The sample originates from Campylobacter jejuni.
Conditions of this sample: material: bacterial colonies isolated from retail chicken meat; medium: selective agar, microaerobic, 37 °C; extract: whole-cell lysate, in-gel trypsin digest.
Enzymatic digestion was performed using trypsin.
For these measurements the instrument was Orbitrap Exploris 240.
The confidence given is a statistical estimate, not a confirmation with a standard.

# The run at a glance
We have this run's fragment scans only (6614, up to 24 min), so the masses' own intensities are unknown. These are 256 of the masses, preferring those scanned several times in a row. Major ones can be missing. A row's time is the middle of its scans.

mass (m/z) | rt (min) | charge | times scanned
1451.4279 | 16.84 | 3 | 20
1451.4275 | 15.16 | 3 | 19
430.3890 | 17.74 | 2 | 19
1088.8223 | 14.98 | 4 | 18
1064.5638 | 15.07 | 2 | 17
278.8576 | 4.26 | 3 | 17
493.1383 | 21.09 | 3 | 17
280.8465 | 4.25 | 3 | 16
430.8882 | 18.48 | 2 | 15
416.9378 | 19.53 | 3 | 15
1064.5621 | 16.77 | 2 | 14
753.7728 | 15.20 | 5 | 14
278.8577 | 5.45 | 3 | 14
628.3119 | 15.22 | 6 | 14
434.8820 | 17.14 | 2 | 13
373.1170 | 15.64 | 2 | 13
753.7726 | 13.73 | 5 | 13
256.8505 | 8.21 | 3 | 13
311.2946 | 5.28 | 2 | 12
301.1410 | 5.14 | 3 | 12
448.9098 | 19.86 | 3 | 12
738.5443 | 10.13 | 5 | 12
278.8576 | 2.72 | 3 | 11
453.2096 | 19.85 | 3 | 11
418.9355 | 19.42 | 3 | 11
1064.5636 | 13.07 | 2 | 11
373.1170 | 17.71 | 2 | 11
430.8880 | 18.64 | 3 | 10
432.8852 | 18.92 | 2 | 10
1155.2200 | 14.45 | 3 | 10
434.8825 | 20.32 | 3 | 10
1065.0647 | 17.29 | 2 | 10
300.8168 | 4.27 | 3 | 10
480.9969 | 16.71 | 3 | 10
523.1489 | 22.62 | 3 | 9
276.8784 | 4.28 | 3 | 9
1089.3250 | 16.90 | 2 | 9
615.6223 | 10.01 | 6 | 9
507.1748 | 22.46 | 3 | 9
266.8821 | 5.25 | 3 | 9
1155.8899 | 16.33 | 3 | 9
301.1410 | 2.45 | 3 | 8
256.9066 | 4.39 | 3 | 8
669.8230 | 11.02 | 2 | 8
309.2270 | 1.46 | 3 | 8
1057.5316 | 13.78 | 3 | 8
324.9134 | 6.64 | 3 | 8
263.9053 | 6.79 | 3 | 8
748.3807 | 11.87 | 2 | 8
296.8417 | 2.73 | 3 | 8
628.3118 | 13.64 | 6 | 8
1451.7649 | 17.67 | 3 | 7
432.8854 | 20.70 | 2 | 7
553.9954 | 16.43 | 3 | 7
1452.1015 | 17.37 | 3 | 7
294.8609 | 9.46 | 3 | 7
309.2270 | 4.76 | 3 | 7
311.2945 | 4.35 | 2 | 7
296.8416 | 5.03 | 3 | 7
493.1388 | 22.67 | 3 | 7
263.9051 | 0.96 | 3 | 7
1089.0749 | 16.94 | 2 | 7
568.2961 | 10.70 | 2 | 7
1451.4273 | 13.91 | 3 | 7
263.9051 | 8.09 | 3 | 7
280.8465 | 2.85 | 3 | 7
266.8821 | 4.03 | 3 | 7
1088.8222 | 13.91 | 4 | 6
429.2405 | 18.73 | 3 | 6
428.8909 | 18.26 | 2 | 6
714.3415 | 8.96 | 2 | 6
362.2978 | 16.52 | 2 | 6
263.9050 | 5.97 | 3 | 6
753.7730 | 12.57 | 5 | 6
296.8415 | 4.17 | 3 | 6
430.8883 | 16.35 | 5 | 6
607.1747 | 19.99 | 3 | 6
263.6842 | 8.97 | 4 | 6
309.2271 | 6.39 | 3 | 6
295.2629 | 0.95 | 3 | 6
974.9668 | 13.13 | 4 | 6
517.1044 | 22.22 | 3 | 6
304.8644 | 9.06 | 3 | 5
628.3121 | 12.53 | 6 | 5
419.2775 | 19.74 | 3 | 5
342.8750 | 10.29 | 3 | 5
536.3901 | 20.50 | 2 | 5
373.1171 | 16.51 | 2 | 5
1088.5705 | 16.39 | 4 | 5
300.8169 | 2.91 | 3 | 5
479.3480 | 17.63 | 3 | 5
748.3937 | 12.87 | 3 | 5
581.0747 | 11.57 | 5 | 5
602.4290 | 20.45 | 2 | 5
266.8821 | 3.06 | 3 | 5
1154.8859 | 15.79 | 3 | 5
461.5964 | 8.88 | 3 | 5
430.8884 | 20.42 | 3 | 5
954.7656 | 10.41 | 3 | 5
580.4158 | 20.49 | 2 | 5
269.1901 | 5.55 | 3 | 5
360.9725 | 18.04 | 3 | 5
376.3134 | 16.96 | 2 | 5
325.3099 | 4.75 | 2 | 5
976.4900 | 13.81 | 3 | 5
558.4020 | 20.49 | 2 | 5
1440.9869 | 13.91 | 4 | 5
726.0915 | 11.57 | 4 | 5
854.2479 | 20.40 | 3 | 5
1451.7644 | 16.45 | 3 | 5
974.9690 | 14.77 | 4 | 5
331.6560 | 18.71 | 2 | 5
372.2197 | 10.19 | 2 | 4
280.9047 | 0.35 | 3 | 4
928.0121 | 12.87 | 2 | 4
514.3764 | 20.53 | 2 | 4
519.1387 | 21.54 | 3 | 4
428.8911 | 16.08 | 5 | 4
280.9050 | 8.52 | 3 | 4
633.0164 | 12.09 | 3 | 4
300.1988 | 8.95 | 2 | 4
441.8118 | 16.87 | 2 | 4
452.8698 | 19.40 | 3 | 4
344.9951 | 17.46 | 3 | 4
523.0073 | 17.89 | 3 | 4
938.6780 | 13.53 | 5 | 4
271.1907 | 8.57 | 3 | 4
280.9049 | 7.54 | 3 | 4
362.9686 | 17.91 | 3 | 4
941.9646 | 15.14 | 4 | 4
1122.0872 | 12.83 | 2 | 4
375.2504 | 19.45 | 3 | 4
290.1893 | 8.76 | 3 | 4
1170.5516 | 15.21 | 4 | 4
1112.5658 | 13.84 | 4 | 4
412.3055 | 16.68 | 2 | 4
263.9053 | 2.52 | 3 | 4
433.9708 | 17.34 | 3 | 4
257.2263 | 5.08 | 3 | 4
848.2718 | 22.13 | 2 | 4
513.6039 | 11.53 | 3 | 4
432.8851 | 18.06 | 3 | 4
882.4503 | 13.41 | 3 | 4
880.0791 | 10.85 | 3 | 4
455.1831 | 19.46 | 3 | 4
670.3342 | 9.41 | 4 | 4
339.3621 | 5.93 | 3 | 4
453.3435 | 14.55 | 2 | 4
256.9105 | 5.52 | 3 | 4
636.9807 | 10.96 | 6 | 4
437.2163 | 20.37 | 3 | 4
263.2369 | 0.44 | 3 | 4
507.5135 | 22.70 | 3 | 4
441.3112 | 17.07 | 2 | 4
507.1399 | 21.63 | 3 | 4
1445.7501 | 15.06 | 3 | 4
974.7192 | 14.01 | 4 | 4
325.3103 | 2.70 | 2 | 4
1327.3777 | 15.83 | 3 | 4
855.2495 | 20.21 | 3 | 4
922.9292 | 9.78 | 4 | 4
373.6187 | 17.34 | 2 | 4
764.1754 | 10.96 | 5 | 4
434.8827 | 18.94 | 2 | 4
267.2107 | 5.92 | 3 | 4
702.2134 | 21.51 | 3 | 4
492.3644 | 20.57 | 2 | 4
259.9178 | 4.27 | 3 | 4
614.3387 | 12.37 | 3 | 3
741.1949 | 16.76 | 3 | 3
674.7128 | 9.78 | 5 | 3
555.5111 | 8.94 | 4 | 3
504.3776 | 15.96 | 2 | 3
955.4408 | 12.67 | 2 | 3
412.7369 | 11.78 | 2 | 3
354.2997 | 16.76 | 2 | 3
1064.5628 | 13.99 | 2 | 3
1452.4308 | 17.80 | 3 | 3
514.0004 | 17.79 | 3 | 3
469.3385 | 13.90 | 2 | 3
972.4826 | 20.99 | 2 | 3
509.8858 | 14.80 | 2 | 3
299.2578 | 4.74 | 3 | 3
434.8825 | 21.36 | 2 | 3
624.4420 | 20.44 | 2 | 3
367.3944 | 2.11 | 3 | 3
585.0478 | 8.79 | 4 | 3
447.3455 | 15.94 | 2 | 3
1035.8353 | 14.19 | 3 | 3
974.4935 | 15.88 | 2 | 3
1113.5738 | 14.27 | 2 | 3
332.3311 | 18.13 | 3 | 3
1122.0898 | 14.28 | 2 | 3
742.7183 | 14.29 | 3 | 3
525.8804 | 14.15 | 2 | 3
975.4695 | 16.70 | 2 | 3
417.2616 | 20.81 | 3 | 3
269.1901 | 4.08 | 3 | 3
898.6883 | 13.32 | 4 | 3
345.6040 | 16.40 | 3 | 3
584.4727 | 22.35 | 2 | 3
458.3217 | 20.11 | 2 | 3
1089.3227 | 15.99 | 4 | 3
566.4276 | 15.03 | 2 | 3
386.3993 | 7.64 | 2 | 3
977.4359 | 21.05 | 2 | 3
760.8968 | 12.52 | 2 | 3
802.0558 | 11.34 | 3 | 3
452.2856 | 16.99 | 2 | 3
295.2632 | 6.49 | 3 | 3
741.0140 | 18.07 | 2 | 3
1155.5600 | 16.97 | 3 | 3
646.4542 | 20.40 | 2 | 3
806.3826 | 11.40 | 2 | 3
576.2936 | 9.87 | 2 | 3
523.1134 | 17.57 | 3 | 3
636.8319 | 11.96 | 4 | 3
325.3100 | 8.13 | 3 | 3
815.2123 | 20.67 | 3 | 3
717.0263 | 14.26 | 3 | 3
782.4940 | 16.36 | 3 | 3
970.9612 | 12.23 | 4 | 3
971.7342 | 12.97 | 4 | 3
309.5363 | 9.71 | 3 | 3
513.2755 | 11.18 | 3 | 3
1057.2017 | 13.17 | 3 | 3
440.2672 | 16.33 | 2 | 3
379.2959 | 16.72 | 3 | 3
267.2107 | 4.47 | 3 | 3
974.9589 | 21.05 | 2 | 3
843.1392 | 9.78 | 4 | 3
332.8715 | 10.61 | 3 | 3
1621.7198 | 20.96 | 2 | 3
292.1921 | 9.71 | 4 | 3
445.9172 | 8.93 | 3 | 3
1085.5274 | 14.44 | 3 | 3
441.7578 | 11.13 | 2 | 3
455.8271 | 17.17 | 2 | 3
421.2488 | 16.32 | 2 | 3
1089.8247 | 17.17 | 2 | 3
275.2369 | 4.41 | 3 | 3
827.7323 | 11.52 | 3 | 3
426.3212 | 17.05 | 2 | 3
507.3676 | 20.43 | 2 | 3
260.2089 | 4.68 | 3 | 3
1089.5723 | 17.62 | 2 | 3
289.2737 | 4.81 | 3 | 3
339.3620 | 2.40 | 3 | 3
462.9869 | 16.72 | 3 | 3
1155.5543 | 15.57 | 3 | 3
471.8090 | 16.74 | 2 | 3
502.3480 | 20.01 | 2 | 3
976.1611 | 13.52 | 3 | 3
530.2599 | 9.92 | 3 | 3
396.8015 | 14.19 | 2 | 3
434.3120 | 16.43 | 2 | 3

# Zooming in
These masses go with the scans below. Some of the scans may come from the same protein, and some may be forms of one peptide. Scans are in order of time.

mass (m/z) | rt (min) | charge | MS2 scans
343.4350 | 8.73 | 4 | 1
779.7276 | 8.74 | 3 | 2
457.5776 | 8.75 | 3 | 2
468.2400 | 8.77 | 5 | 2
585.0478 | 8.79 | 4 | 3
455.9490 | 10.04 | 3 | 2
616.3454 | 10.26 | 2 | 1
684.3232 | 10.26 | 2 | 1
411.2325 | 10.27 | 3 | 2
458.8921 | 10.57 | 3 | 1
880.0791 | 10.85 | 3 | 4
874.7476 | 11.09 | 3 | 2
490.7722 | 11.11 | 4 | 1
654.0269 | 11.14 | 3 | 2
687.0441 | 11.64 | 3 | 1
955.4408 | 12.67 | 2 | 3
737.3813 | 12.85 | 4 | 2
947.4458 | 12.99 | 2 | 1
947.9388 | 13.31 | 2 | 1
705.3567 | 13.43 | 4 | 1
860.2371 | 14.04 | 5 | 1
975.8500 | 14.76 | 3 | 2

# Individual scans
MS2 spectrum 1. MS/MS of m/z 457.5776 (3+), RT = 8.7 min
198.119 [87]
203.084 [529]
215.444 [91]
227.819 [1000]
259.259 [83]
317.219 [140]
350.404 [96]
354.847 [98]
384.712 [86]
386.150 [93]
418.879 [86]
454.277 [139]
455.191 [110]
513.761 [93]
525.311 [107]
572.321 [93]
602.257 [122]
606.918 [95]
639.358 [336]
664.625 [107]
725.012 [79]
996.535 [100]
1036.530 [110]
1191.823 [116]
Assigned peaks:
- y3 +GLK, 317.219
- y4 +H, 454.277
- y5 +A, 525.311
- y6 +N, 639.358
- y9-H2O, 996.535
- b4-NH3, 455.191
- b5-NH3, 602.257
Proposed sequence: NNKDFLNAHGLK - probable

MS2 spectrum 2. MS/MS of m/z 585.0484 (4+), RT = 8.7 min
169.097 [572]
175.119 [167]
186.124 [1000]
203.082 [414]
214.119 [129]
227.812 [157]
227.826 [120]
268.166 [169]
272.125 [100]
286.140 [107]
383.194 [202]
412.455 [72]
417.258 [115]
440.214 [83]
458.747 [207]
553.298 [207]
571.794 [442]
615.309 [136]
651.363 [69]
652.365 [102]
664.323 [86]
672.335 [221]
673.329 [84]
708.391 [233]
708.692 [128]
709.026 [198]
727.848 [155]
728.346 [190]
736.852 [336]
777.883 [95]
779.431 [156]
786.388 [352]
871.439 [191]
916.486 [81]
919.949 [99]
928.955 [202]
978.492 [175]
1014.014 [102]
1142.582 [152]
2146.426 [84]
Assigned peaks:
- y1 +R, 175.119
- y4 +GGK, 417.258
- y6 +PH, 651.363
- y7 +G, 708.391
- y8 +A, 779.431
- y9 +H, 916.486
- y9^2, 458.747
- y11 +PE, 1142.582
- y11^2, 571.794
- y12^2 +S, 615.309
- y13^2 +N, 672.335
- y14^2 +E, 736.852
- y15^2 +V, 786.388
- y17^2 +GI, 871.439
- y18^2 +D, 928.955
- y19^2 +V, 978.492
- y20^2 +A, 1014.014
- y21^3 +P, 708.692
- b2 +NV, 214.119
- y14-H2O^2, 727.848
- y14-NH3^2, 728.346
- y15-NH3^2, 777.883
- y18-H2O^2, 919.949
- a2, 186.124
- PA internal, 169.097
- VPA internal, 268.166
- VDG internal, 272.125
- AVD internal, 286.140
- PAVD internal, 383.194
- PAVDG internal, 440.214
- PAVDGI internal, 553.298
- y21^3 M+1, 709.026
Proposed sequence: NVPAVDGIVENSPEHAGPHGGKR - confident

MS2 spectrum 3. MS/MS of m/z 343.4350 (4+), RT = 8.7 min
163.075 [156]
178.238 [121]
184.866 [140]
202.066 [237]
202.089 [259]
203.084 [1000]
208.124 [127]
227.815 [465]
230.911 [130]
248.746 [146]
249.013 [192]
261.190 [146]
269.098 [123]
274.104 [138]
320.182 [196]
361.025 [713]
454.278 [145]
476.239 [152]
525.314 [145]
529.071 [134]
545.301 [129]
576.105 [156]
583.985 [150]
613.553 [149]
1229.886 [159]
Assigned peaks:
- y4, 454.278
- y5 +A, 525.314
- y6^2 +N, 320.182
Proposed sequence: NNKDFLNAHGLK - probable

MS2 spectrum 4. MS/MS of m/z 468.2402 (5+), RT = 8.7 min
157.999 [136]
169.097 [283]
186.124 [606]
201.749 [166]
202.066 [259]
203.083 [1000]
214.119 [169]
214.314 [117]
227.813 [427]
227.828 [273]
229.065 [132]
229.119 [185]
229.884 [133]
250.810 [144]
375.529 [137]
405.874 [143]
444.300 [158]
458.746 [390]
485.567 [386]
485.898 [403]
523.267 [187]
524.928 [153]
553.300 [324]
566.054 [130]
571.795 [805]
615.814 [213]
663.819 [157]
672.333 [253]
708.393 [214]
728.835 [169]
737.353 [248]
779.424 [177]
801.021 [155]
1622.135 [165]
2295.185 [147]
Same neutral mass as scan 2, at another charge and at about the same time. Shared peaks include scan 2's b2, y7, y8, y9^2, y11^2 and y13^2.
Assigned peaks:
- y7, 708.393
- y8 +A, 779.424
- y9^2 +H, 458.746
- y10^2 +E, 523.267
- y11^2 +P, 571.795
- y13^2 +NS, 672.333
- b2 +NV, 214.119
- y13-NH3^2, 663.819
- a2, 186.124
- PAVDGI internal, 553.300
Proposed sequence: NVPAVDGIVENSPEHAGPHGGKR - probable

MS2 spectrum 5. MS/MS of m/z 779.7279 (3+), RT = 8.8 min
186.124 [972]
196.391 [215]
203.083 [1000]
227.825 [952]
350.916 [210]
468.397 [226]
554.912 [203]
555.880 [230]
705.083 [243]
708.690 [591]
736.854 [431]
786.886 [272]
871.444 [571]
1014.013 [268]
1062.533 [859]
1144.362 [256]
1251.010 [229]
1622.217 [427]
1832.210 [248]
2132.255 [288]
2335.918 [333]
The same neutral mass as scan 2, in a different charge state and at about the same time. Recurring here: that scan's y14^2, y17^2, y20^2 and y21^3.
Assigned peaks:
- y14^2, 736.854
- y17^2 +GIV, 871.444
- y20^2 +AVD, 1014.013
- y21^2 +P, 1062.533
- y21^3, 708.690
- a2, 186.124
Proposed sequence: NVPAVDGIVENSPEHAGPHGGKR - possible

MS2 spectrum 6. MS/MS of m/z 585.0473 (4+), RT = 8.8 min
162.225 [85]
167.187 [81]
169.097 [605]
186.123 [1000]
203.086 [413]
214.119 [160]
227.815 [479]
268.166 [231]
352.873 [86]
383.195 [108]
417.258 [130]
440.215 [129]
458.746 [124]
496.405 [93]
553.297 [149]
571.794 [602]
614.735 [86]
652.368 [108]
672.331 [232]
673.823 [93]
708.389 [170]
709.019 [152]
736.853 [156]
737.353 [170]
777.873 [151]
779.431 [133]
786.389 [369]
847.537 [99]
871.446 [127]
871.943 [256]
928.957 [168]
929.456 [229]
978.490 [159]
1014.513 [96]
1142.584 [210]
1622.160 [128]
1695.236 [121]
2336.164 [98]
Same precursor as scan 2 and at about the same time. The peaks in common include that scan's y11, y11^2, y13^2, y14^2, y15^2, y17^2, y18^2 and y19^2.
Assigned peaks:
- y4, 417.258
- y7 +GPH, 708.389
- y8 +A, 779.431
- y9^2 +H, 458.746
- y11 +PE, 1142.584
- y11^2, 571.794
- y13^2 +NS, 672.331
- y14^2 +E, 736.853
- y15^2 +V, 786.389
- y17^2 +GI, 871.446
- y18^2 +D, 928.957
- y19^2 +V, 978.490
- b2 +NV, 214.119
- y15-NH3^2, 777.873
- a2, 186.123
- PA internal, 169.097
- VPA internal, 268.166
- PAVD internal, 383.195
- PAVDG internal, 440.215
- PAVDGI internal, 553.297
- y14^2 M+1, 737.353
- y17^2 M+1, 871.943
- y18^2 M+1, 929.456
Proposed sequence: NVPAVDGIVENSPEHAGPHGGKR - confident

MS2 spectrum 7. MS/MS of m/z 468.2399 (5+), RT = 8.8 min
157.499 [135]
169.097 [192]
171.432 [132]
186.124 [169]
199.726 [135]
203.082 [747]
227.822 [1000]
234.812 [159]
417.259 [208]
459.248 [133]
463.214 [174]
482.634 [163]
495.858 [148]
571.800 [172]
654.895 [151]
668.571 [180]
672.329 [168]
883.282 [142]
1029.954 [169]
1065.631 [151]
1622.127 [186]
The same neutral mass as scan 2, in a different charge state and at about the same time. The peaks in common include that scan's y4, y11^2 and y13^2.
Assigned peaks:
- y4, 417.259
- y11^2, 571.800
- y13^2 +NS, 672.329
- a2, 186.124
Proposed sequence: NVPAVDGIVENSPEHAGPHGGKR - possible

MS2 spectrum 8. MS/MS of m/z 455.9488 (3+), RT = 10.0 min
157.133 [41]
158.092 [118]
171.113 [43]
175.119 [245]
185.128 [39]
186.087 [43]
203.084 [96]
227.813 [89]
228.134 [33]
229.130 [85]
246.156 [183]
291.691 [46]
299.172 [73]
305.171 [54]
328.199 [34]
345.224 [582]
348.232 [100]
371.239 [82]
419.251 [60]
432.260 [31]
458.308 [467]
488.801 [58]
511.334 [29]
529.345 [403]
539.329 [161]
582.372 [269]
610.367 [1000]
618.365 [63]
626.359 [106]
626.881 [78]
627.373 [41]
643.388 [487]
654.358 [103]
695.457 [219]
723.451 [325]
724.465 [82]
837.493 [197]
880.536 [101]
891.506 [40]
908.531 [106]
Assigned peaks:
- y1 +R, 175.119
- y2 +A, 246.156
- y3 +V, 345.224
- y4 +L, 458.308
- y5 +A, 529.345
- y6 +N, 643.388
- y12^2, 626.881
- b3 +LTR, 371.239
- b5 +PA, 539.329
- b6 +A, 610.367
- b7 +I, 723.451
- b8 +N, 837.493
- b8^2, 419.251
- b9 +A, 908.531
- y1-NH3, 158.092
- y2-NH3, 229.130
- y3-NH3, 328.199
- y6-NH3, 626.359
- y12-NH3^2, 618.365
- b9-NH3, 891.506
- a5, 511.334
- a6, 582.372
- a7, 695.457
- a9, 880.536
- AI-CO internal, 157.133
- VA internal, 171.113
- AI internal, 185.128
- NA internal, 186.087
- IN internal, 228.134
- AIN internal, 299.172
Proposed sequence: LTRPAAINALVAR - confident

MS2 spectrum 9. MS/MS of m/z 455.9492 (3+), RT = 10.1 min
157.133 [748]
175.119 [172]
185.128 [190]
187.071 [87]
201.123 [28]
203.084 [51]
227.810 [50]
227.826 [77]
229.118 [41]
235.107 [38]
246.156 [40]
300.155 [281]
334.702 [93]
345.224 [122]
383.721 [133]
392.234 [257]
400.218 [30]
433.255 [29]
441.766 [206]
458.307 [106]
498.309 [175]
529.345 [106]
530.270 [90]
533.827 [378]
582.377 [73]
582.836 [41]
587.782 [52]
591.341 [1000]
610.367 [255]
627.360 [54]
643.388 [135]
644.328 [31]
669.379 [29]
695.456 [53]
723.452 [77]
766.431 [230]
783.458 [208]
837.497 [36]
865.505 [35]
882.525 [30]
Same precursor as scan 8 and at about the same time. Shared peaks include that scan's b7, b8, y1, y2, y3, y4, y5 and y6.
Assigned peaks:
- y1 +R, 175.119
- y2 +A, 246.156
- y3 +V, 345.224
- y4 +L, 458.307
- y5 +A, 529.345
- y6 +N, 643.388
- b6, 610.367
- b7 +I, 723.452
- b8 +N, 837.497
- a7, 695.456
Proposed sequence: LTRPAAINALVAR - confident

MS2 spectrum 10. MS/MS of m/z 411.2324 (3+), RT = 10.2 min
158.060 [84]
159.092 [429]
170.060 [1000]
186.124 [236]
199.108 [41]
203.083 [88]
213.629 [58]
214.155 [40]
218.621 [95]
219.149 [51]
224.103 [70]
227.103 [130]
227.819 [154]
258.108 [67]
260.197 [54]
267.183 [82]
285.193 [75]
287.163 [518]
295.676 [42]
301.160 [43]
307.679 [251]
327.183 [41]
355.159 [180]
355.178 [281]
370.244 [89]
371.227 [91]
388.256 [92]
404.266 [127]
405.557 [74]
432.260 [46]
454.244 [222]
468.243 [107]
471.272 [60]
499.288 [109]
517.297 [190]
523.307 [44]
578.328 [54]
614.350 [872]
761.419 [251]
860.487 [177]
Assigned peaks:
- y2 +LK, 260.197
- y3 +Q, 388.256
- y4 +E, 517.297
- y5 +P, 614.350
- y5^2, 307.679
- y6 +F, 761.419
- y7 +V, 860.487
- y9^2 +GK, 523.307
- b4, 471.272
- y3-H2O, 370.244
- y3-NH3, 371.227
- y4-H2O, 499.288
- b3-NH3, 355.178
- b4-NH3, 454.244
- b5-NH3^2, 301.160
- precursor-NH3^3, 405.557
- GK internal, 186.124
- PE-CO internal, 199.108
- PE internal, 227.103
- EQ internal, 258.108
- GKV internal, 285.193
- PEQ internal, 355.159
- GKVF internal, 432.260
- PEQL internal, 468.243
- imm W, 159.092
Proposed sequence: WGKVFPEQLK - confident

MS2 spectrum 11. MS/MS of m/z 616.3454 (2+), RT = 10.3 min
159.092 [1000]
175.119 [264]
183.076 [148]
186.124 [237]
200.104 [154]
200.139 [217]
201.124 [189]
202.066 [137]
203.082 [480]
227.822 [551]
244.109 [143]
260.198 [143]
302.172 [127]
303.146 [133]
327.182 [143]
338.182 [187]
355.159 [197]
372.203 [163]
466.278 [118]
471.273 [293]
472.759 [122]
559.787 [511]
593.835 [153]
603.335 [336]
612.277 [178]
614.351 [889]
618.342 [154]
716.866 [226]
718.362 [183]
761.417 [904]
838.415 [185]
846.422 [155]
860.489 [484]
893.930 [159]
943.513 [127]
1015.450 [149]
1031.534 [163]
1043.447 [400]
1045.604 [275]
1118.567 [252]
The same neutral mass as scan 10, at another charge and at about the same time. Recurring here: scan 10's b4, y2, y5, y6 and y7.
Assigned peaks:
- y2 +LK, 260.198
- y5 +PEQ, 614.351
- y6 +F, 761.417
- y7 +V, 860.489
- y9 +GK, 1045.604
- b2 +WG, 244.109
- b3 +K, 372.203
- b4 +V, 471.273
- b5 +F, 618.342
- GK internal, 186.124
- PEQ internal, 355.159
- imm W, 159.092
Proposed sequence: WGKVFPEQLK - confident

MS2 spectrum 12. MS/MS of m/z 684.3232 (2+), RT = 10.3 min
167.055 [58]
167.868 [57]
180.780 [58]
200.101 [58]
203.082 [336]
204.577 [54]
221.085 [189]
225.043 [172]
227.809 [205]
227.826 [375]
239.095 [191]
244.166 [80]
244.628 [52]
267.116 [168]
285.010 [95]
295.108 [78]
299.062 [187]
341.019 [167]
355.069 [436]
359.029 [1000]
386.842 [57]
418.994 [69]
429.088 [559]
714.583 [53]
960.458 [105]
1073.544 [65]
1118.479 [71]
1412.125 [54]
Assigned peaks:
- y2 +PK, 244.166
- y8, 960.458
- y9 +L, 1073.544
- b2 +MY, 295.108
- a2, 267.116
Proposed sequence: MYLTVEEEEPK - probable

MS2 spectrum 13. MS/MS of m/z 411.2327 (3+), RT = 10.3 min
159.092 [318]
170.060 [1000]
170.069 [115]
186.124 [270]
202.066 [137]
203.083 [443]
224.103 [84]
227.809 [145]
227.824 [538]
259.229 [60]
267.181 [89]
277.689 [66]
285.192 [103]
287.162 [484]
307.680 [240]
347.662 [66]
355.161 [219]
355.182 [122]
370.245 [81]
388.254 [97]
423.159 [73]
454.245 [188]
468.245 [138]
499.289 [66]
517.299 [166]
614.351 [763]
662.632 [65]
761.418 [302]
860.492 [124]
Same neutral mass as scan 11, at another charge and at about the same time. The peaks in common include scan 11's y5, y6 and y7.
Assigned peaks:
- y3 +QLK, 388.254
- y4 +E, 517.299
- y5 +P, 614.351
- y5^2, 307.680
- y6 +F, 761.418
- y7 +V, 860.492
- y3-H2O, 370.245
- y4-H2O, 499.289
- b3-NH3, 355.182
- b4-NH3, 454.245
- GKV internal, 285.192
- PEQ internal, 355.161
- PEQL internal, 468.245
- imm W, 159.092
Proposed sequence: WGKVFPEQLK - confident

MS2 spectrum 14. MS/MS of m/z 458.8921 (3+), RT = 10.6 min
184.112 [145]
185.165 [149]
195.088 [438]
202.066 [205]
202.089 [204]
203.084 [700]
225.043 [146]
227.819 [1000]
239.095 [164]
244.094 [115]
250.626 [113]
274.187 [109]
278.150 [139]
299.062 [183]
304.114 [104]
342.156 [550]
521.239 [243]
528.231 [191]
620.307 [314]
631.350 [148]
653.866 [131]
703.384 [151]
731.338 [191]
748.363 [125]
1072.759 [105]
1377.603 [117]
Assigned peaks:
- y2 +MK, 278.150
- y4 +DQ, 521.239
- y5 +V, 620.307
- y6 +Q, 748.363
- b2 +GH, 195.088
- b3 +F, 342.156
- b4 +W, 528.231
- y6-NH3, 731.338
Proposed sequence: GHFWVQVDQMK - confident

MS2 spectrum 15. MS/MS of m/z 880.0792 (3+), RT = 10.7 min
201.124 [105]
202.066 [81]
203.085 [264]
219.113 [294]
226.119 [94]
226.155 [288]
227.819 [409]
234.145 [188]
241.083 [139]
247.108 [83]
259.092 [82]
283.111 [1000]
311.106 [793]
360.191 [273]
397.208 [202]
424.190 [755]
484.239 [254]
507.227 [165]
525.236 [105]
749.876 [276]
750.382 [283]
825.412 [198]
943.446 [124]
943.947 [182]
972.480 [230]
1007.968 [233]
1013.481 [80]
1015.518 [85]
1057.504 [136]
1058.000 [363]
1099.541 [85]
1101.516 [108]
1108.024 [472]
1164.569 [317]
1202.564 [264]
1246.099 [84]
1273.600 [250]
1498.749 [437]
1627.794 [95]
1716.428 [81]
Assigned peaks:
- y2 +SK, 234.145
- y3 +Y, 397.208
- y4 +S, 484.239
- y8, 825.412
- y9 +F, 972.480
- y10 +E, 1101.516
- y11 +T, 1202.564
- y12 +A, 1273.600
- y14 +PK, 1498.749
- y14^2, 749.876
- y15 +E, 1627.794
- y17^2 +EE, 943.446
- y18^2 +E, 1007.968
- y19^2 +V, 1057.504
- y20^2 +T, 1108.024
- y21^2 +L, 1164.569
- y22^2 +Y, 1246.099
- b2 +M(+15.99)Y, 311.106
- b3 +L, 424.190
- b4 +T, 525.236
- y7-H2O, 750.382
- b2-CH4SO, 247.108
- b3-CH4SO, 360.191
- b4-H2O, 507.227
- a2, 283.111
- TV internal, 201.124
- PK internal, 226.155
- EE-H2O internal, 241.083
- EE internal, 259.092
- y17^2 M+1, 943.947
Proposed sequence: M(+15.99)YLTVEEEEPKATEFGGNLSYSK - confident

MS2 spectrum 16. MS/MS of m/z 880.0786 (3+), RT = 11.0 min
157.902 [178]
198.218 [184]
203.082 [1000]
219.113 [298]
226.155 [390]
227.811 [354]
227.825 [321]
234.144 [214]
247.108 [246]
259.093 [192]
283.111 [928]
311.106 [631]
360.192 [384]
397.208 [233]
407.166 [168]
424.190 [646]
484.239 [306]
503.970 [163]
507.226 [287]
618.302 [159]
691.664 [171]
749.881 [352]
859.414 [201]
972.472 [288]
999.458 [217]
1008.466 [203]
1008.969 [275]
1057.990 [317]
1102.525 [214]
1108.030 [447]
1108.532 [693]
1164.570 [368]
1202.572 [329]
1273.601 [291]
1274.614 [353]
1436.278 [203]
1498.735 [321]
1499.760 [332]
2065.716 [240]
The same precursor as scan 15 and at about the same time. Recurring here: that scan's y4, y9, y11, y12, y14, y14^2, y20^2 and y21^2.
Assigned peaks:
- y2 +SK, 234.144
- y3 +Y, 397.208
- y4 +S, 484.239
- y9, 972.472
- y11 +TE, 1202.572
- y12 +A, 1273.601
- y14 +PK, 1498.735
- y14^2, 749.881
- y20^2, 1108.030
- y21^2 +L, 1164.570
- b2 +M(+15.99)Y, 311.106
- b3 +L, 424.190
- y18-NH3^2, 999.458
- b2-CH4SO, 247.108
- b3-CH4SO, 360.192
- b4-H2O, 507.226
- a2, 283.111
- PK internal, 226.155
- EE internal, 259.093
- y20^2 M+1, 1108.532
- y12 M+1, 1274.614
Proposed sequence: M(+15.99)YLTVEEEEPKATEFGGNLSYSK - probable

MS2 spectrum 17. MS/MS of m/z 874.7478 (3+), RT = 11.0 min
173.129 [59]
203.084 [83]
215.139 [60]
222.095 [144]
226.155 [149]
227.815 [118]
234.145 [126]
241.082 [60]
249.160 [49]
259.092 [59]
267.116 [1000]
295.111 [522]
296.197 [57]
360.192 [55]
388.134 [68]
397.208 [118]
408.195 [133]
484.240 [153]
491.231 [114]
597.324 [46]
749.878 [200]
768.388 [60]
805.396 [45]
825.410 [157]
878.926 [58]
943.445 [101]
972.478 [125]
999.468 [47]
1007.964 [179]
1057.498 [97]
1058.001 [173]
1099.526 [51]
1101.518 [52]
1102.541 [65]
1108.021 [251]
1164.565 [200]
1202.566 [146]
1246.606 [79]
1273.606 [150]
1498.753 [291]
Against scan 16, the neutral mass is about 15.99 Da lighter. Shared peaks include that scan's y4, y9, y11, y12, y14, y14^2, y20^2 and y21^2. Moved by the same mass: that scan's b2 to 295.111, b3 to 408.195.
Assigned peaks:
- y2 +SK, 234.145
- y3 +Y, 397.208
- y4 +S, 484.240
- y5 +L, 597.324
- y7 +GN, 768.388
- y8 +G, 825.410
- y9 +F, 972.478
- y10 +E, 1101.518
- y11 +T, 1202.566
- y12 +A, 1273.606
- y14 +PK, 1498.753
- y14^2, 749.878
- y16^2 +EE, 878.926
- y17^2 +E, 943.445
- y18^2 +E, 1007.964
- y19^2 +V, 1057.498
- y20^2 +T, 1108.021
- y21^2 +L, 1164.565
- b2 +MY, 295.111
- b3 +L, 408.195
- y15-H2O^2, 805.396
- b4-H2O, 491.231
- a2, 267.116
- LT internal, 215.139
- PK internal, 226.155
- EE-H2O internal, 241.082
- EE internal, 259.092
- EEE internal, 388.134
- y19^2 M+1, 1058.001
Proposed sequence: MYLTVEEEEPKATEFGGNLSYSK - confident

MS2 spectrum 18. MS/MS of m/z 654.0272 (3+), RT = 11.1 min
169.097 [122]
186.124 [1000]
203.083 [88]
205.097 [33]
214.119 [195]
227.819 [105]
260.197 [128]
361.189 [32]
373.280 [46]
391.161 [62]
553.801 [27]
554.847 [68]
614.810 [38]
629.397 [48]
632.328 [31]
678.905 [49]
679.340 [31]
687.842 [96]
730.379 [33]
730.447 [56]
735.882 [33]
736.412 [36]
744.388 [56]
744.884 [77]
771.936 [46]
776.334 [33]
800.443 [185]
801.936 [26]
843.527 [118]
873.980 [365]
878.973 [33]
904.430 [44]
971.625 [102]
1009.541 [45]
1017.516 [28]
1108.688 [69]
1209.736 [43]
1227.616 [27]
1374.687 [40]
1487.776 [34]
Assigned peaks:
- y2 +IK, 260.197
- y3 +I, 373.280
- y6 +GAQ, 629.397
- y7 +T, 730.447
- y8 +L, 843.527
- y9 +K, 971.625
- y10 +H, 1108.688
- y10^2, 554.847
- y11 +T, 1209.736
- y12^2 +F, 678.905
- y13^2 +D, 736.412
- y14^2 +A, 771.936
- y15^2 +G, 800.443
- y16^2 +F, 873.980
- b2 +NV, 214.119
- b3 +F, 361.189
- b14^2, 730.379
- a2, 186.124
- FG internal, 205.097
- FGAD internal, 391.161
Proposed sequence: NVFGADFTHKLTGAQIIK - confident

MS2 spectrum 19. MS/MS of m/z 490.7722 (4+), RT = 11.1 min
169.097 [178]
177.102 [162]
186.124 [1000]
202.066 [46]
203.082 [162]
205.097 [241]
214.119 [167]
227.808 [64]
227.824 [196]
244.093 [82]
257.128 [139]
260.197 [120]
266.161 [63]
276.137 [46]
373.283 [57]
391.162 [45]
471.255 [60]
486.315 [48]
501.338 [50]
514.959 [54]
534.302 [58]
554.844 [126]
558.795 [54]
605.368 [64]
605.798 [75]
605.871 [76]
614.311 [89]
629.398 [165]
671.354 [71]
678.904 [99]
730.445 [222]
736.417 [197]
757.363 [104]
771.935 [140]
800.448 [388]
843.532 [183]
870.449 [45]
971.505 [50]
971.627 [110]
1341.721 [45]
The same neutral mass as scan 18, at another charge and at about the same time. Recurring here: scan 18's y7, y8, y9, y10^2, y12^2, y13^2, y14^2 and y15^2.
Assigned peaks:
- y2 +IK, 260.197
- y3 +I, 373.283
- y4 +Q, 501.338
- y6 +GA, 629.398
- y7 +T, 730.445
- y8 +L, 843.532
- y9 +K, 971.627
- y9^2, 486.315
- y10^2 +H, 554.844
- y11^2 +T, 605.368
- y12^2 +F, 678.904
- y13^2 +D, 736.417
- y14^2 +A, 771.935
- y14^3, 514.959
- y15^2 +G, 800.448
- b2 +NV, 214.119
- a2, 186.124
- FG-CO internal, 177.102
- FG internal, 205.097
- GAD internal, 244.093
- HK internal, 266.161
- FGA internal, 276.137
- FGAD internal, 391.162
- y11^2 M+1, 605.871
Proposed sequence: NVFGADFTHKLTGAQIIK - confident

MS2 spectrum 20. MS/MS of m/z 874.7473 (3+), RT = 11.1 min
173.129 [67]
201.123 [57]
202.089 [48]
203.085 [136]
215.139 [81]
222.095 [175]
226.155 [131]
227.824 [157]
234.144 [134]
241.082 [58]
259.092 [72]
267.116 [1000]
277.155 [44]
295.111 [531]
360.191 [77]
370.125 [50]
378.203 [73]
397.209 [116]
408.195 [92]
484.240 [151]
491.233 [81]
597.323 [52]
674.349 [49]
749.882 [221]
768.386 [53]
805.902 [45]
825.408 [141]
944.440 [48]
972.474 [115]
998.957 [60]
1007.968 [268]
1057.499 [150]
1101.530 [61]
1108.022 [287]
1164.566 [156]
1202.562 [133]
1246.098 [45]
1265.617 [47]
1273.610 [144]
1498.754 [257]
The same precursor as scan 17 and at about the same time. Recurring here: scan 17's y11, y12, y14, y14^2, y18^2, y19^2, y20^2 and y21^2.
Assigned peaks:
- y2 +SK, 234.144
- y3 +Y, 397.209
- y4 +S, 484.240
- y5 +L, 597.323
- y7 +GN, 768.386
- y8 +G, 825.408
- y9 +F, 972.474
- y10 +E, 1101.530
- y11 +T, 1202.562
- y12 +A, 1273.610
- y14 +PK, 1498.754
- y14^2, 749.882
- y18^2, 1007.968
- y19^2 +V, 1057.499
- y20^2 +T, 1108.022
- y21^2 +L, 1164.566
- y22^2 +Y, 1246.098
- b2 +MY, 295.111
- b3 +L, 408.195
- y18-H2O^2, 998.957
- b4-H2O, 491.233
- a2, 267.116
- TV-CO internal, 173.129
- TV internal, 201.123
- LT internal, 215.139
- PK internal, 226.155
- EE-H2O internal, 241.082
- EE internal, 259.092
- YL internal, 277.155
- YLT-H2O internal, 360.191
- YLT internal, 378.203
- PKATEF internal, 674.349
Proposed sequence: MYLTVEEEEPKATEFGGNLSYSK - confident

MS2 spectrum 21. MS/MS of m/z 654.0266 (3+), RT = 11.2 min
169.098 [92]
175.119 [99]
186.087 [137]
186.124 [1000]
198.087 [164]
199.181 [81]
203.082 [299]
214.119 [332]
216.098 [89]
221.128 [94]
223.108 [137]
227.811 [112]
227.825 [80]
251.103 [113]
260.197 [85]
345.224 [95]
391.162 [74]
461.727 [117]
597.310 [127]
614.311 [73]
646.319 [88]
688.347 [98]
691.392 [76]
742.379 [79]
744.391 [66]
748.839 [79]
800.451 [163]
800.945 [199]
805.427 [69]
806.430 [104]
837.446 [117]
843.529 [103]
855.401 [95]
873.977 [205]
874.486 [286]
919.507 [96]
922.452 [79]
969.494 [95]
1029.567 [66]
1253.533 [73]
The same neutral mass as scan 19, at another charge and at about the same time. The peaks in common include scan 19's b2, y2, y8 and y15^2.
Assigned peaks:
- y2 +IK, 260.197
- y8, 843.529
- y15^2, 800.451
- y16^2 +F, 873.977
- b2 +NV, 214.119
- a2, 186.124
- FGAD internal, 391.162
- y15^2 M+1, 800.945
- y16^2 M+1, 874.486
Proposed sequence: NVFGADFTHKLTGAQIIK - possible

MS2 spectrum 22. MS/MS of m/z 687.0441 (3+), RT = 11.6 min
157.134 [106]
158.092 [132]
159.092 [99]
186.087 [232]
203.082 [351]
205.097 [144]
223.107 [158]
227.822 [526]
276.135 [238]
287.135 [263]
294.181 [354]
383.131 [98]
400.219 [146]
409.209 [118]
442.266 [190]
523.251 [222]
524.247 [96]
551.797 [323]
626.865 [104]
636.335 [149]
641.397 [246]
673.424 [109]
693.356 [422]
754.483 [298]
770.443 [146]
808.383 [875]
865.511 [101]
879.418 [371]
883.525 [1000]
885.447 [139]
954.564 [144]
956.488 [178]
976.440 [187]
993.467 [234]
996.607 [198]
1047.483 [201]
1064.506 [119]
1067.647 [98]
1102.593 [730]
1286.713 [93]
Assigned peaks:
- y2 +FK, 294.181
- y3 +D, 409.209
- y4 +N, 523.251
- y5 +I, 636.335
- y6 +G, 693.356
- b3 +TGQ, 287.135
- b4 +I, 400.219
- b6 +KL, 641.397
- b7 +I, 754.483
- b8 +E, 883.525
- b8^2, 442.266
- b9 +I, 996.607
- b10 +A, 1067.647
- b12^2 +NA, 626.865
- b8-H2O, 865.511
Proposed sequence: TGQIKLIEIANANGINDFK - confident

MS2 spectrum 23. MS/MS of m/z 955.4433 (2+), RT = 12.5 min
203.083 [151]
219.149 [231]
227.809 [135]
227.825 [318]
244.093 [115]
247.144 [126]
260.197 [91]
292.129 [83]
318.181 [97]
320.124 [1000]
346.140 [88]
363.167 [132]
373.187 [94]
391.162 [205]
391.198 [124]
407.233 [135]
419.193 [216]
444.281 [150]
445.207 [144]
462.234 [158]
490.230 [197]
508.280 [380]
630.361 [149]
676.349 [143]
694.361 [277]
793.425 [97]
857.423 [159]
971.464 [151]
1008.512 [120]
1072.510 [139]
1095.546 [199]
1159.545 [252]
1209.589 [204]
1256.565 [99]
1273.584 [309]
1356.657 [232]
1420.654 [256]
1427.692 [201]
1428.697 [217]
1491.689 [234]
Assigned peaks:
- y2 +IK, 260.197
- y3 +M(+15.99), 407.233
- y4 +T, 508.280
- y5 +W, 694.361
- y6 +Y, 857.423
- y7 +N, 971.464
- y8 +T, 1072.510
- y9 +S, 1159.545
- y10 +N, 1273.584
- y11 +F, 1420.654
- y12 +A, 1491.689
- b3 +GDF, 320.124
- b4 +V, 419.193
- b5 +A, 490.230
- y4-CH4SO, 444.281
- y5-CH4SO, 630.361
- y5-H2O, 676.349
- y6-CH4SO, 793.425
- y8-CH4SO, 1008.512
- y9-CH4SO, 1095.546
- y10-CH4SO, 1209.589
- y10-NH3, 1256.565
- y11-CH4SO, 1356.657
- y12-CH4SO, 1427.692
- a3, 292.129
- a4, 391.198
- a5, 462.234
- FV-CO internal, 219.149
- FV internal, 247.144
- FVA internal, 318.181
- y12-CH4SO M+1, 1428.697
Proposed sequence: GDFVAFNSTNYWTM(+15.99)IK - confident

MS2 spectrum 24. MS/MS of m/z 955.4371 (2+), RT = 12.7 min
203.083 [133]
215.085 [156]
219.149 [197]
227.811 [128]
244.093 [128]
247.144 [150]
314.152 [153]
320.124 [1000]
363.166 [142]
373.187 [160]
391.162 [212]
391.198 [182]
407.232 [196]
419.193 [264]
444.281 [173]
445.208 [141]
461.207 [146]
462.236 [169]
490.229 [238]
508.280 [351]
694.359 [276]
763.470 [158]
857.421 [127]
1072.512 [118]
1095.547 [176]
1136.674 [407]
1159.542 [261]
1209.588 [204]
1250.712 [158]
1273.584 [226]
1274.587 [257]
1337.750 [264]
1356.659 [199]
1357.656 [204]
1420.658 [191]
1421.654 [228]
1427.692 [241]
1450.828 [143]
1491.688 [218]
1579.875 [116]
Same precursor as scan 23 and at about the same time. The peaks in common include that scan's y4, y5, y6, y8, y9, y10, y11 and y12.
Assigned peaks:
- y3 +M(+15.99)IK, 407.232
- y4 +T, 508.280
- y5 +W, 694.359
- y6 +Y, 857.421
- y8 +TN, 1072.512
- y9 +S, 1159.542
- y10 +N, 1273.584
- y11 +F, 1420.658
- y12 +A, 1491.688
- b3 +GDF, 320.124
- b4 +V, 419.193
- b5 +A, 490.229
- y4-CH4SO, 444.281
- y9-CH4SO, 1095.547
- y10-CH4SO, 1209.588
- y11-CH4SO, 1356.659
- y12-CH4SO, 1427.692
- a4, 391.198
- a5, 462.236
- FV-CO internal, 219.149
- FV internal, 247.144
- y10 M+1, 1274.587
- y11-CH4SO M+1, 1357.656
- y11 M+1, 1421.654
Proposed sequence: GDFVAFNSTNYWTM(+15.99)IK - confident

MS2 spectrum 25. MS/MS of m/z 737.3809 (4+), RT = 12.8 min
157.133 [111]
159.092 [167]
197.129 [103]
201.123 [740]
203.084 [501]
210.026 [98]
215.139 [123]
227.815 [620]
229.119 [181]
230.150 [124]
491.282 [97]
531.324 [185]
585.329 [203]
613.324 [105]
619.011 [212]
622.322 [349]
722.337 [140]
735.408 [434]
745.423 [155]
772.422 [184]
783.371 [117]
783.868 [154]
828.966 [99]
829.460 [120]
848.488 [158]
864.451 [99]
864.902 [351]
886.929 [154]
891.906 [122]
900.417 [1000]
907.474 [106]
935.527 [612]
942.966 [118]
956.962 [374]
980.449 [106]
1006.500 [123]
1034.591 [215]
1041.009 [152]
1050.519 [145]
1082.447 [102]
Assigned peaks:
- y4, 491.282
- y5 +M, 622.322
- y6 +I, 735.408
- y7 +L, 848.488
- y8 +S, 935.527
- y9 +V, 1034.591
- b2 +DI, 229.119
- b9, 980.449
- b14^2, 783.371
- b15^2 +Y, 864.902
- b16^2 +A, 900.417
- b17^2 +I, 956.962
- b18^2 +V, 1006.500
- b16-NH3^2, 891.906
- b19-H2O^2, 1041.009
- a2, 201.123
- TK internal, 230.150
- b14^2 M+1, 783.868
Proposed sequence: DIQNSVAHDQRTAEYAIVSLIMDTKK - probable

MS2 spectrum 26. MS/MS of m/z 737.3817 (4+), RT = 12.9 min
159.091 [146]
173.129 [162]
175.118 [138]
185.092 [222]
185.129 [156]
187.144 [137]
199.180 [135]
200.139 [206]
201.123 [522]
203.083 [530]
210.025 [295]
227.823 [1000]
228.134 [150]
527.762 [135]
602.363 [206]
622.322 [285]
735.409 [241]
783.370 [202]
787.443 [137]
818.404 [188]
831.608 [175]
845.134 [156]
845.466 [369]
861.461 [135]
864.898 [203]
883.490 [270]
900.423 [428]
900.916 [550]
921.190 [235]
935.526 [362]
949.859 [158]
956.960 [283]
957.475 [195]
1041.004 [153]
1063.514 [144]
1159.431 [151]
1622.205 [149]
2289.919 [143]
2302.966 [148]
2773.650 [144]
The same precursor as scan 25 and at about the same time. Recurring here: that scan's b14^2, b15^2, b16^2, b17^2, y5, y6 and y8.
Assigned peaks:
- y5, 622.322
- y6 +I, 735.409
- y8 +SL, 935.526
- b14^2, 783.370
- b15^2 +Y, 864.898
- b16^2 +A, 900.423
- b17^2 +I, 956.960
- b19-H2O^2, 1041.004
- a2, 201.123
Proposed sequence: DIQNSVAHDQRTAEYAIVSLIMDTKK - probable

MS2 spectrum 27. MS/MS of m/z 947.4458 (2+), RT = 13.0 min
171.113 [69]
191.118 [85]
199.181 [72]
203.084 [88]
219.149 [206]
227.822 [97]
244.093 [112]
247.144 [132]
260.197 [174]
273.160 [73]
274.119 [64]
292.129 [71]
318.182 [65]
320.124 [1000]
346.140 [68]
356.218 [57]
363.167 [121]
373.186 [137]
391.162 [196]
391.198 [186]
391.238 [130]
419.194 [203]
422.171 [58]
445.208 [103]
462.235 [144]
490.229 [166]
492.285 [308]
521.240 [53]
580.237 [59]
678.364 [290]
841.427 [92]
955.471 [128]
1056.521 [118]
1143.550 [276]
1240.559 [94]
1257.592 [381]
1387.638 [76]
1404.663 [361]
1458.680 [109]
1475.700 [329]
Relative to scan 24, this peptide measures about 15.98 Da lighter. Recurring here: scan 24's b3, b4 and b5. Moved by the same mass: that scan's y4 to 492.285, y5 to 678.364, y6 to 841.427, y8 to 1056.521, y9 to 1143.550.
Assigned peaks:
- y2 +IK, 260.197
- y3 +M, 391.238
- y4 +T, 492.285
- y5 +W, 678.364
- y6 +Y, 841.427
- y7 +N, 955.471
- y8 +T, 1056.521
- y9 +S, 1143.550
- y10 +N, 1257.592
- y11 +F, 1404.663
- y12 +A, 1475.700
- b3 +GDF, 320.124
- b4 +V, 419.194
- b5 +A, 490.229
- y10-NH3, 1240.559
- y11-NH3, 1387.638
- y12-NH3, 1458.680
- a3, 292.129
- a4, 391.198
- a5, 462.235
- VA internal, 171.113
- FV-CO internal, 219.149
- FV internal, 247.144
- FVA internal, 318.182
Proposed sequence: GDFVAFNSTNYWTMIK - confident

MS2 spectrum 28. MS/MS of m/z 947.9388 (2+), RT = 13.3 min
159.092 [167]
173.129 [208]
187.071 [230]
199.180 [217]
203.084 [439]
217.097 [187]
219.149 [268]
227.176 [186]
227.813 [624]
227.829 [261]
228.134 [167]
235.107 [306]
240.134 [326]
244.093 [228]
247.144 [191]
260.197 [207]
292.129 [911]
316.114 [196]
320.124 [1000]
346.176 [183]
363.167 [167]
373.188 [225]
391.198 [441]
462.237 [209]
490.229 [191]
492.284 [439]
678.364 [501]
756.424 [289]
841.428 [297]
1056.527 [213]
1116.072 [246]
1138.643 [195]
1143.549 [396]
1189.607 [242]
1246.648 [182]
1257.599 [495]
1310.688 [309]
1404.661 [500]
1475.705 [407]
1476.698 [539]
Assigned peaks:
- y2 +IK, 260.197
- y4 +TM, 492.284
- y5 +W, 678.364
- y6 +Y, 841.428
- y8 +TN, 1056.527
- y9 +S, 1143.549
- y10 +N, 1257.599
- y11 +F, 1404.661
- y12 +A, 1475.705
- b3 +GDF, 320.124
- b5 +VA, 490.229
- a3, 292.129
- a5, 462.237
- FV-CO internal, 219.149
- FV internal, 247.144
- imm W, 159.092
- y12 M+1, 1476.698
Proposed sequence: GDFVAFNSTNYWTMIK as its M+1 isotope - probable

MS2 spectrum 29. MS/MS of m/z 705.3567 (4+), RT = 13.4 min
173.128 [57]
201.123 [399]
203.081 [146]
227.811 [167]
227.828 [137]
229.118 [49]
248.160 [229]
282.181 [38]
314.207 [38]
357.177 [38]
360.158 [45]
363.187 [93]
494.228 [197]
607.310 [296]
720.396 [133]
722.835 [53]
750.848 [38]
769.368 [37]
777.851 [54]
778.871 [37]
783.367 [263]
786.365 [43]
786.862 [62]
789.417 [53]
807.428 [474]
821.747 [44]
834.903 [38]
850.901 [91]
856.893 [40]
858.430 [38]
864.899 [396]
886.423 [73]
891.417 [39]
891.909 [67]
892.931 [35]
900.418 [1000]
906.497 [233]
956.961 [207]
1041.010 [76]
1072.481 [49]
Relative to scan 25, the neutral mass is about 128.10 Da lighter. Recurring here: that scan's b2, b14^2, b15^2, b16^2 and b17^2. Moved by the same mass: scan 25's y4 to 363.187 (y3 here), y5 to 494.228 (y4 here), y6 to 607.310 (y5 here), y7 to 720.396 (y6 here), y8 to 807.428 (y7 here).
Assigned peaks:
- y2 +TK, 248.160
- y3 +D, 363.187
- y4 +M, 494.228
- y5 +I, 607.310
- y6 +L, 720.396
- y7 +S, 807.428
- y8 +V, 906.497
- b2 +DI, 229.118
- b3 +Q, 357.177
- b14^2, 783.367
- b15^2 +Y, 864.899
- b16^2 +A, 900.418
- b17^2 +I, 956.961
- y7-H2O, 789.417
- b16-H2O^2, 891.417
- b16-NH3^2, 891.909
- b19-H2O^2, 1041.010
- a2, 201.123
- SLI internal, 314.207
- IMD internal, 360.158
Proposed sequence: DIQNSVAHDQRTAEYAIVSLIMDTK - confident

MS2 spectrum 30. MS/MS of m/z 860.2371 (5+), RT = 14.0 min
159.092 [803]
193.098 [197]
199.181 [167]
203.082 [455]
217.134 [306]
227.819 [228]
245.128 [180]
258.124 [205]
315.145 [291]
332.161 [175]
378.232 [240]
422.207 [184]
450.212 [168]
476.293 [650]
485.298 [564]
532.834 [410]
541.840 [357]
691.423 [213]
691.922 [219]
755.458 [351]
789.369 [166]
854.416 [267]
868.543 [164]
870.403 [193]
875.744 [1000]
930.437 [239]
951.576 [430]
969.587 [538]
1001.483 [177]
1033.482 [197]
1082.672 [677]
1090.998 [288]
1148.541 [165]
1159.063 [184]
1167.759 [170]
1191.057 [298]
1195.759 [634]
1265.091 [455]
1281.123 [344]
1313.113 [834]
Assigned peaks:
- y3 +QM(+15.99)K, 422.207
- y16^2, 1033.482
- y17^2 +D, 1090.998
- y19^2 +SL, 1191.057
- y21^2 +PF, 1313.113
- y21^3, 875.744
- b6, 755.458
- b6^2, 378.232
- b7 +L, 868.543
- b8 +T, 969.587
- b8^2, 485.298
- b9 +I, 1082.672
- b9^2, 541.840
- b10 +L, 1195.759
- b11^2 +W, 691.423
- y16-CH4SO^2, 1001.483
- y21-CH4SO^2, 1281.123
- b8-H2O, 951.576
- b8-H2O^2, 476.293
- b9-H2O^2, 532.834
- a2, 199.181
- a10, 1167.759
- FP-CO internal, 217.134
- FP internal, 245.128
- WA internal, 258.124
- WAG internal, 315.145
- PFS internal, 332.161
- imm W, 159.092
- b11^2 M+1, 691.922
Proposed sequence: LIRFPQLTILWAGYPFSLDFNEERGHFWVQVDQM(+15.99)K - probable

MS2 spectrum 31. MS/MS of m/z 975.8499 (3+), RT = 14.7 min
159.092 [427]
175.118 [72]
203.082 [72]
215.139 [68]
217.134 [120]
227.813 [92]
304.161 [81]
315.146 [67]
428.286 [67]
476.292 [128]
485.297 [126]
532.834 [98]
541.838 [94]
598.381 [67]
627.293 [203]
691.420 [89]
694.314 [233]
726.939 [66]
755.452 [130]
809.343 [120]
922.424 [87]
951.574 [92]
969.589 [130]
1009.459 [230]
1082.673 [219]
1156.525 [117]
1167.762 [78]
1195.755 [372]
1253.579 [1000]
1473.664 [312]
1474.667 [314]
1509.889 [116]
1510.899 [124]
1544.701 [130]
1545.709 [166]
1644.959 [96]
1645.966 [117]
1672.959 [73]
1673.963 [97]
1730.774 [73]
Relative to scan 30, the neutral mass is about 1371.62 Da lighter. Recurring here: that scan's b6, b8, b8^2, b9, b9^2, b10 and b11^2. Shifted by that mass, divided by the ion's charge: that scan's y21^2 to 627.293 (y10^2 here).
Assigned peaks:
- y1 +R, 175.118
- y2 +E, 304.161
- y5 +FNE, 694.314
- y6 +D, 809.343
- y7 +L, 922.424
- y8 +S, 1009.459
- y9 +F, 1156.525
- y10 +P, 1253.579
- y10^2, 627.293
- y12 +GY, 1473.664
- y13 +A, 1544.701
- y14 +W, 1730.774
- b6, 755.452
- b8 +LT, 969.589
- b8^2, 485.297
- b9 +I, 1082.673
- b9^2, 541.838
- b10 +L, 1195.755
- b10^2, 598.381
- b11^2 +W, 691.420
- b12^2 +A, 726.939
- b13 +G, 1509.889
- b14 +Y, 1672.959
- b8-H2O, 951.574
- b8-H2O^2, 476.292
- b9-H2O^2, 532.834
- a10, 1167.762
- a14, 1644.959
- LT internal, 215.139
- WAG internal, 315.146
- imm W, 159.092
- y12 M+1, 1474.667
- b13 M+1, 1510.899
- y13 M+1, 1545.709
- a14 M+1, 1645.966
- b14 M+1, 1673.963
Proposed sequence: LIRFPQLTILWAGYPFSLDFNEER - confident

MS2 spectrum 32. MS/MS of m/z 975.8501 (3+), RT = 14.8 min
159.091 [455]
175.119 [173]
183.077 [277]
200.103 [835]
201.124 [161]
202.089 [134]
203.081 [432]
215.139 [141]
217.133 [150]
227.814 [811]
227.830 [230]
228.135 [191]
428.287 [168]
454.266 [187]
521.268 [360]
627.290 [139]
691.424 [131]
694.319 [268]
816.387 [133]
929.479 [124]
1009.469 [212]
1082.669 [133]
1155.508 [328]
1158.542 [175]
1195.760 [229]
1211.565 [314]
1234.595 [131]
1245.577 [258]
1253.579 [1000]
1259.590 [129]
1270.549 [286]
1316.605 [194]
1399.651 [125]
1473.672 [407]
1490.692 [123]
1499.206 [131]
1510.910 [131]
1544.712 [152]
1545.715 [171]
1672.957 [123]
The same precursor as scan 31 and at about the same time. Shared peaks include scan 31's b14, y1, y5, y8, y10, y10^2, y12 and y13.
Assigned peaks:
- y1 +R, 175.119
- y5, 694.319
- y8 +SLD, 1009.469
- y10 +PF, 1253.579
- y10^2, 627.290
- y12 +GY, 1473.672
- y13 +A, 1544.712
- b9, 1082.669
- b10 +L, 1195.760
- b11^2 +W, 691.424
- b14 +AGY, 1672.957
- imm W, 159.091
- y13 M+1, 1545.715
Proposed sequence: LIRFPQLTILWAGYPFSLDFNEER - probable

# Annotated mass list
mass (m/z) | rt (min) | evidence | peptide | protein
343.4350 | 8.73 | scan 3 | NNKDFLNAHGLK | nitrite reductase (cytochrome; ammonia-forming) (A0A6C7UN35)
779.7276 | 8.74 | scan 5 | NVPAVDGIVENSPEHAGPHGGKR (uncertain) | a variant or close relative of nitrite reductase (cytochrome; ammonia-forming) (A0A6C7UN35), if the peptide is right
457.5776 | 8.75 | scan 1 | NNKDFLNAHGLK | nitrite reductase (cytochrome; ammonia-forming) (A0A6C7UN35)
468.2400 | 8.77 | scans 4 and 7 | NVPAVDGIVENSPEHAGPHGGKR | a variant or close relative of nitrite reductase (cytochrome; ammonia-forming) (A0A6C7UN35)
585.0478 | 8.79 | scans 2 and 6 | NVPAVDGIVENSPEHAGPHGGKR | a variant or close relative of nitrite reductase (cytochrome; ammonia-forming) (A0A6C7UN35)
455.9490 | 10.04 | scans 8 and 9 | LTRPAAINALVAR | nitrite reductase (cytochrome; ammonia-forming) (A0A6C7UN35)
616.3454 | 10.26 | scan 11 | WGKVFPEQLK | nitrite reductase (cytochrome; ammonia-forming) (A0A6C7UN35)
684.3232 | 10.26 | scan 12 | MYLTVEEEEPK | nitrite reductase (cytochrome; ammonia-forming) (A0A6C7UN35)
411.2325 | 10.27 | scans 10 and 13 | WGKVFPEQLK | nitrite reductase (cytochrome; ammonia-forming) (A0A6C7UN35)
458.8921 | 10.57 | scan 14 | GHFWVQVDQMK | nitrite reductase (cytochrome; ammonia-forming) (A0A6C7UN35)
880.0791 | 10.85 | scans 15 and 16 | M(+15.99)YLTVEEEEPKATEFGGNLSYSK | nitrite reductase (cytochrome; ammonia-forming) (A0A6C7UN35)
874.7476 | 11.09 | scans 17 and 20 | MYLTVEEEEPKATEFGGNLSYSK | nitrite reductase (cytochrome; ammonia-forming) (A0A6C7UN35)
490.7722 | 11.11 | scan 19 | NVFGADFTHKLTGAQIIK | nitrite reductase (cytochrome; ammonia-forming) (A0A6C7UN35)
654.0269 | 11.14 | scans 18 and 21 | NVFGADFTHKLTGAQIIK | nitrite reductase (cytochrome; ammonia-forming) (A0A6C7UN35)
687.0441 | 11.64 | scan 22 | TGQIKLIEIANANGINDFK | a variant or close relative of nitrite reductase (cytochrome; ammonia-forming) (A0A6C7UN35)
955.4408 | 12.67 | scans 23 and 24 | GDFVAFNSTNYWTM(+15.99)IK | nitrite reductase (cytochrome; ammonia-forming) (A0A6C7UN35)
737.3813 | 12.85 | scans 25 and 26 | DIQNSVAHDQRTAEYAIVSLIMDTKK | nitrite reductase (cytochrome; ammonia-forming) (A0A6C7UN35)
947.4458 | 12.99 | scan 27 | GDFVAFNSTNYWTMIK | nitrite reductase (cytochrome; ammonia-forming) (A0A6C7UN35)
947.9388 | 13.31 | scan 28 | GDFVAFNSTNYWTMIK as its M+1 isotope | nitrite reductase (cytochrome; ammonia-forming) (A0A6C7UN35)
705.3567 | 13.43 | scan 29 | DIQNSVAHDQRTAEYAIVSLIMDTK | nitrite reductase (cytochrome; ammonia-forming) (A0A6C7UN35)
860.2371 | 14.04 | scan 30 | LIRFPQLTILWAGYPFSLDFNEERGHFWVQVDQM(+15.99)K | nitrite reductase (cytochrome; ammonia-forming) (A0A6C7UN35)
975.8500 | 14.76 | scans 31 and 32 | LIRFPQLTILWAGYPFSLDFNEER | nitrite reductase (cytochrome; ammonia-forming) (A0A6C7UN35)

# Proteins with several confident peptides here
- Scans 1, 2, 3, 4, 6, 8, 9, 10, 11, 12, 13, 14, 15, 16, 17, 18, 19, 20, 22, 23, 24, 25, 26, 27, 28, 29, 30, 31 and 32: 14 peptides of nitrite reductase (cytochrome; ammonia-forming) (F2N15_05430, A0A6C7UN35) or of its close relatives. Scans 5, 7 and 21 may belong here too.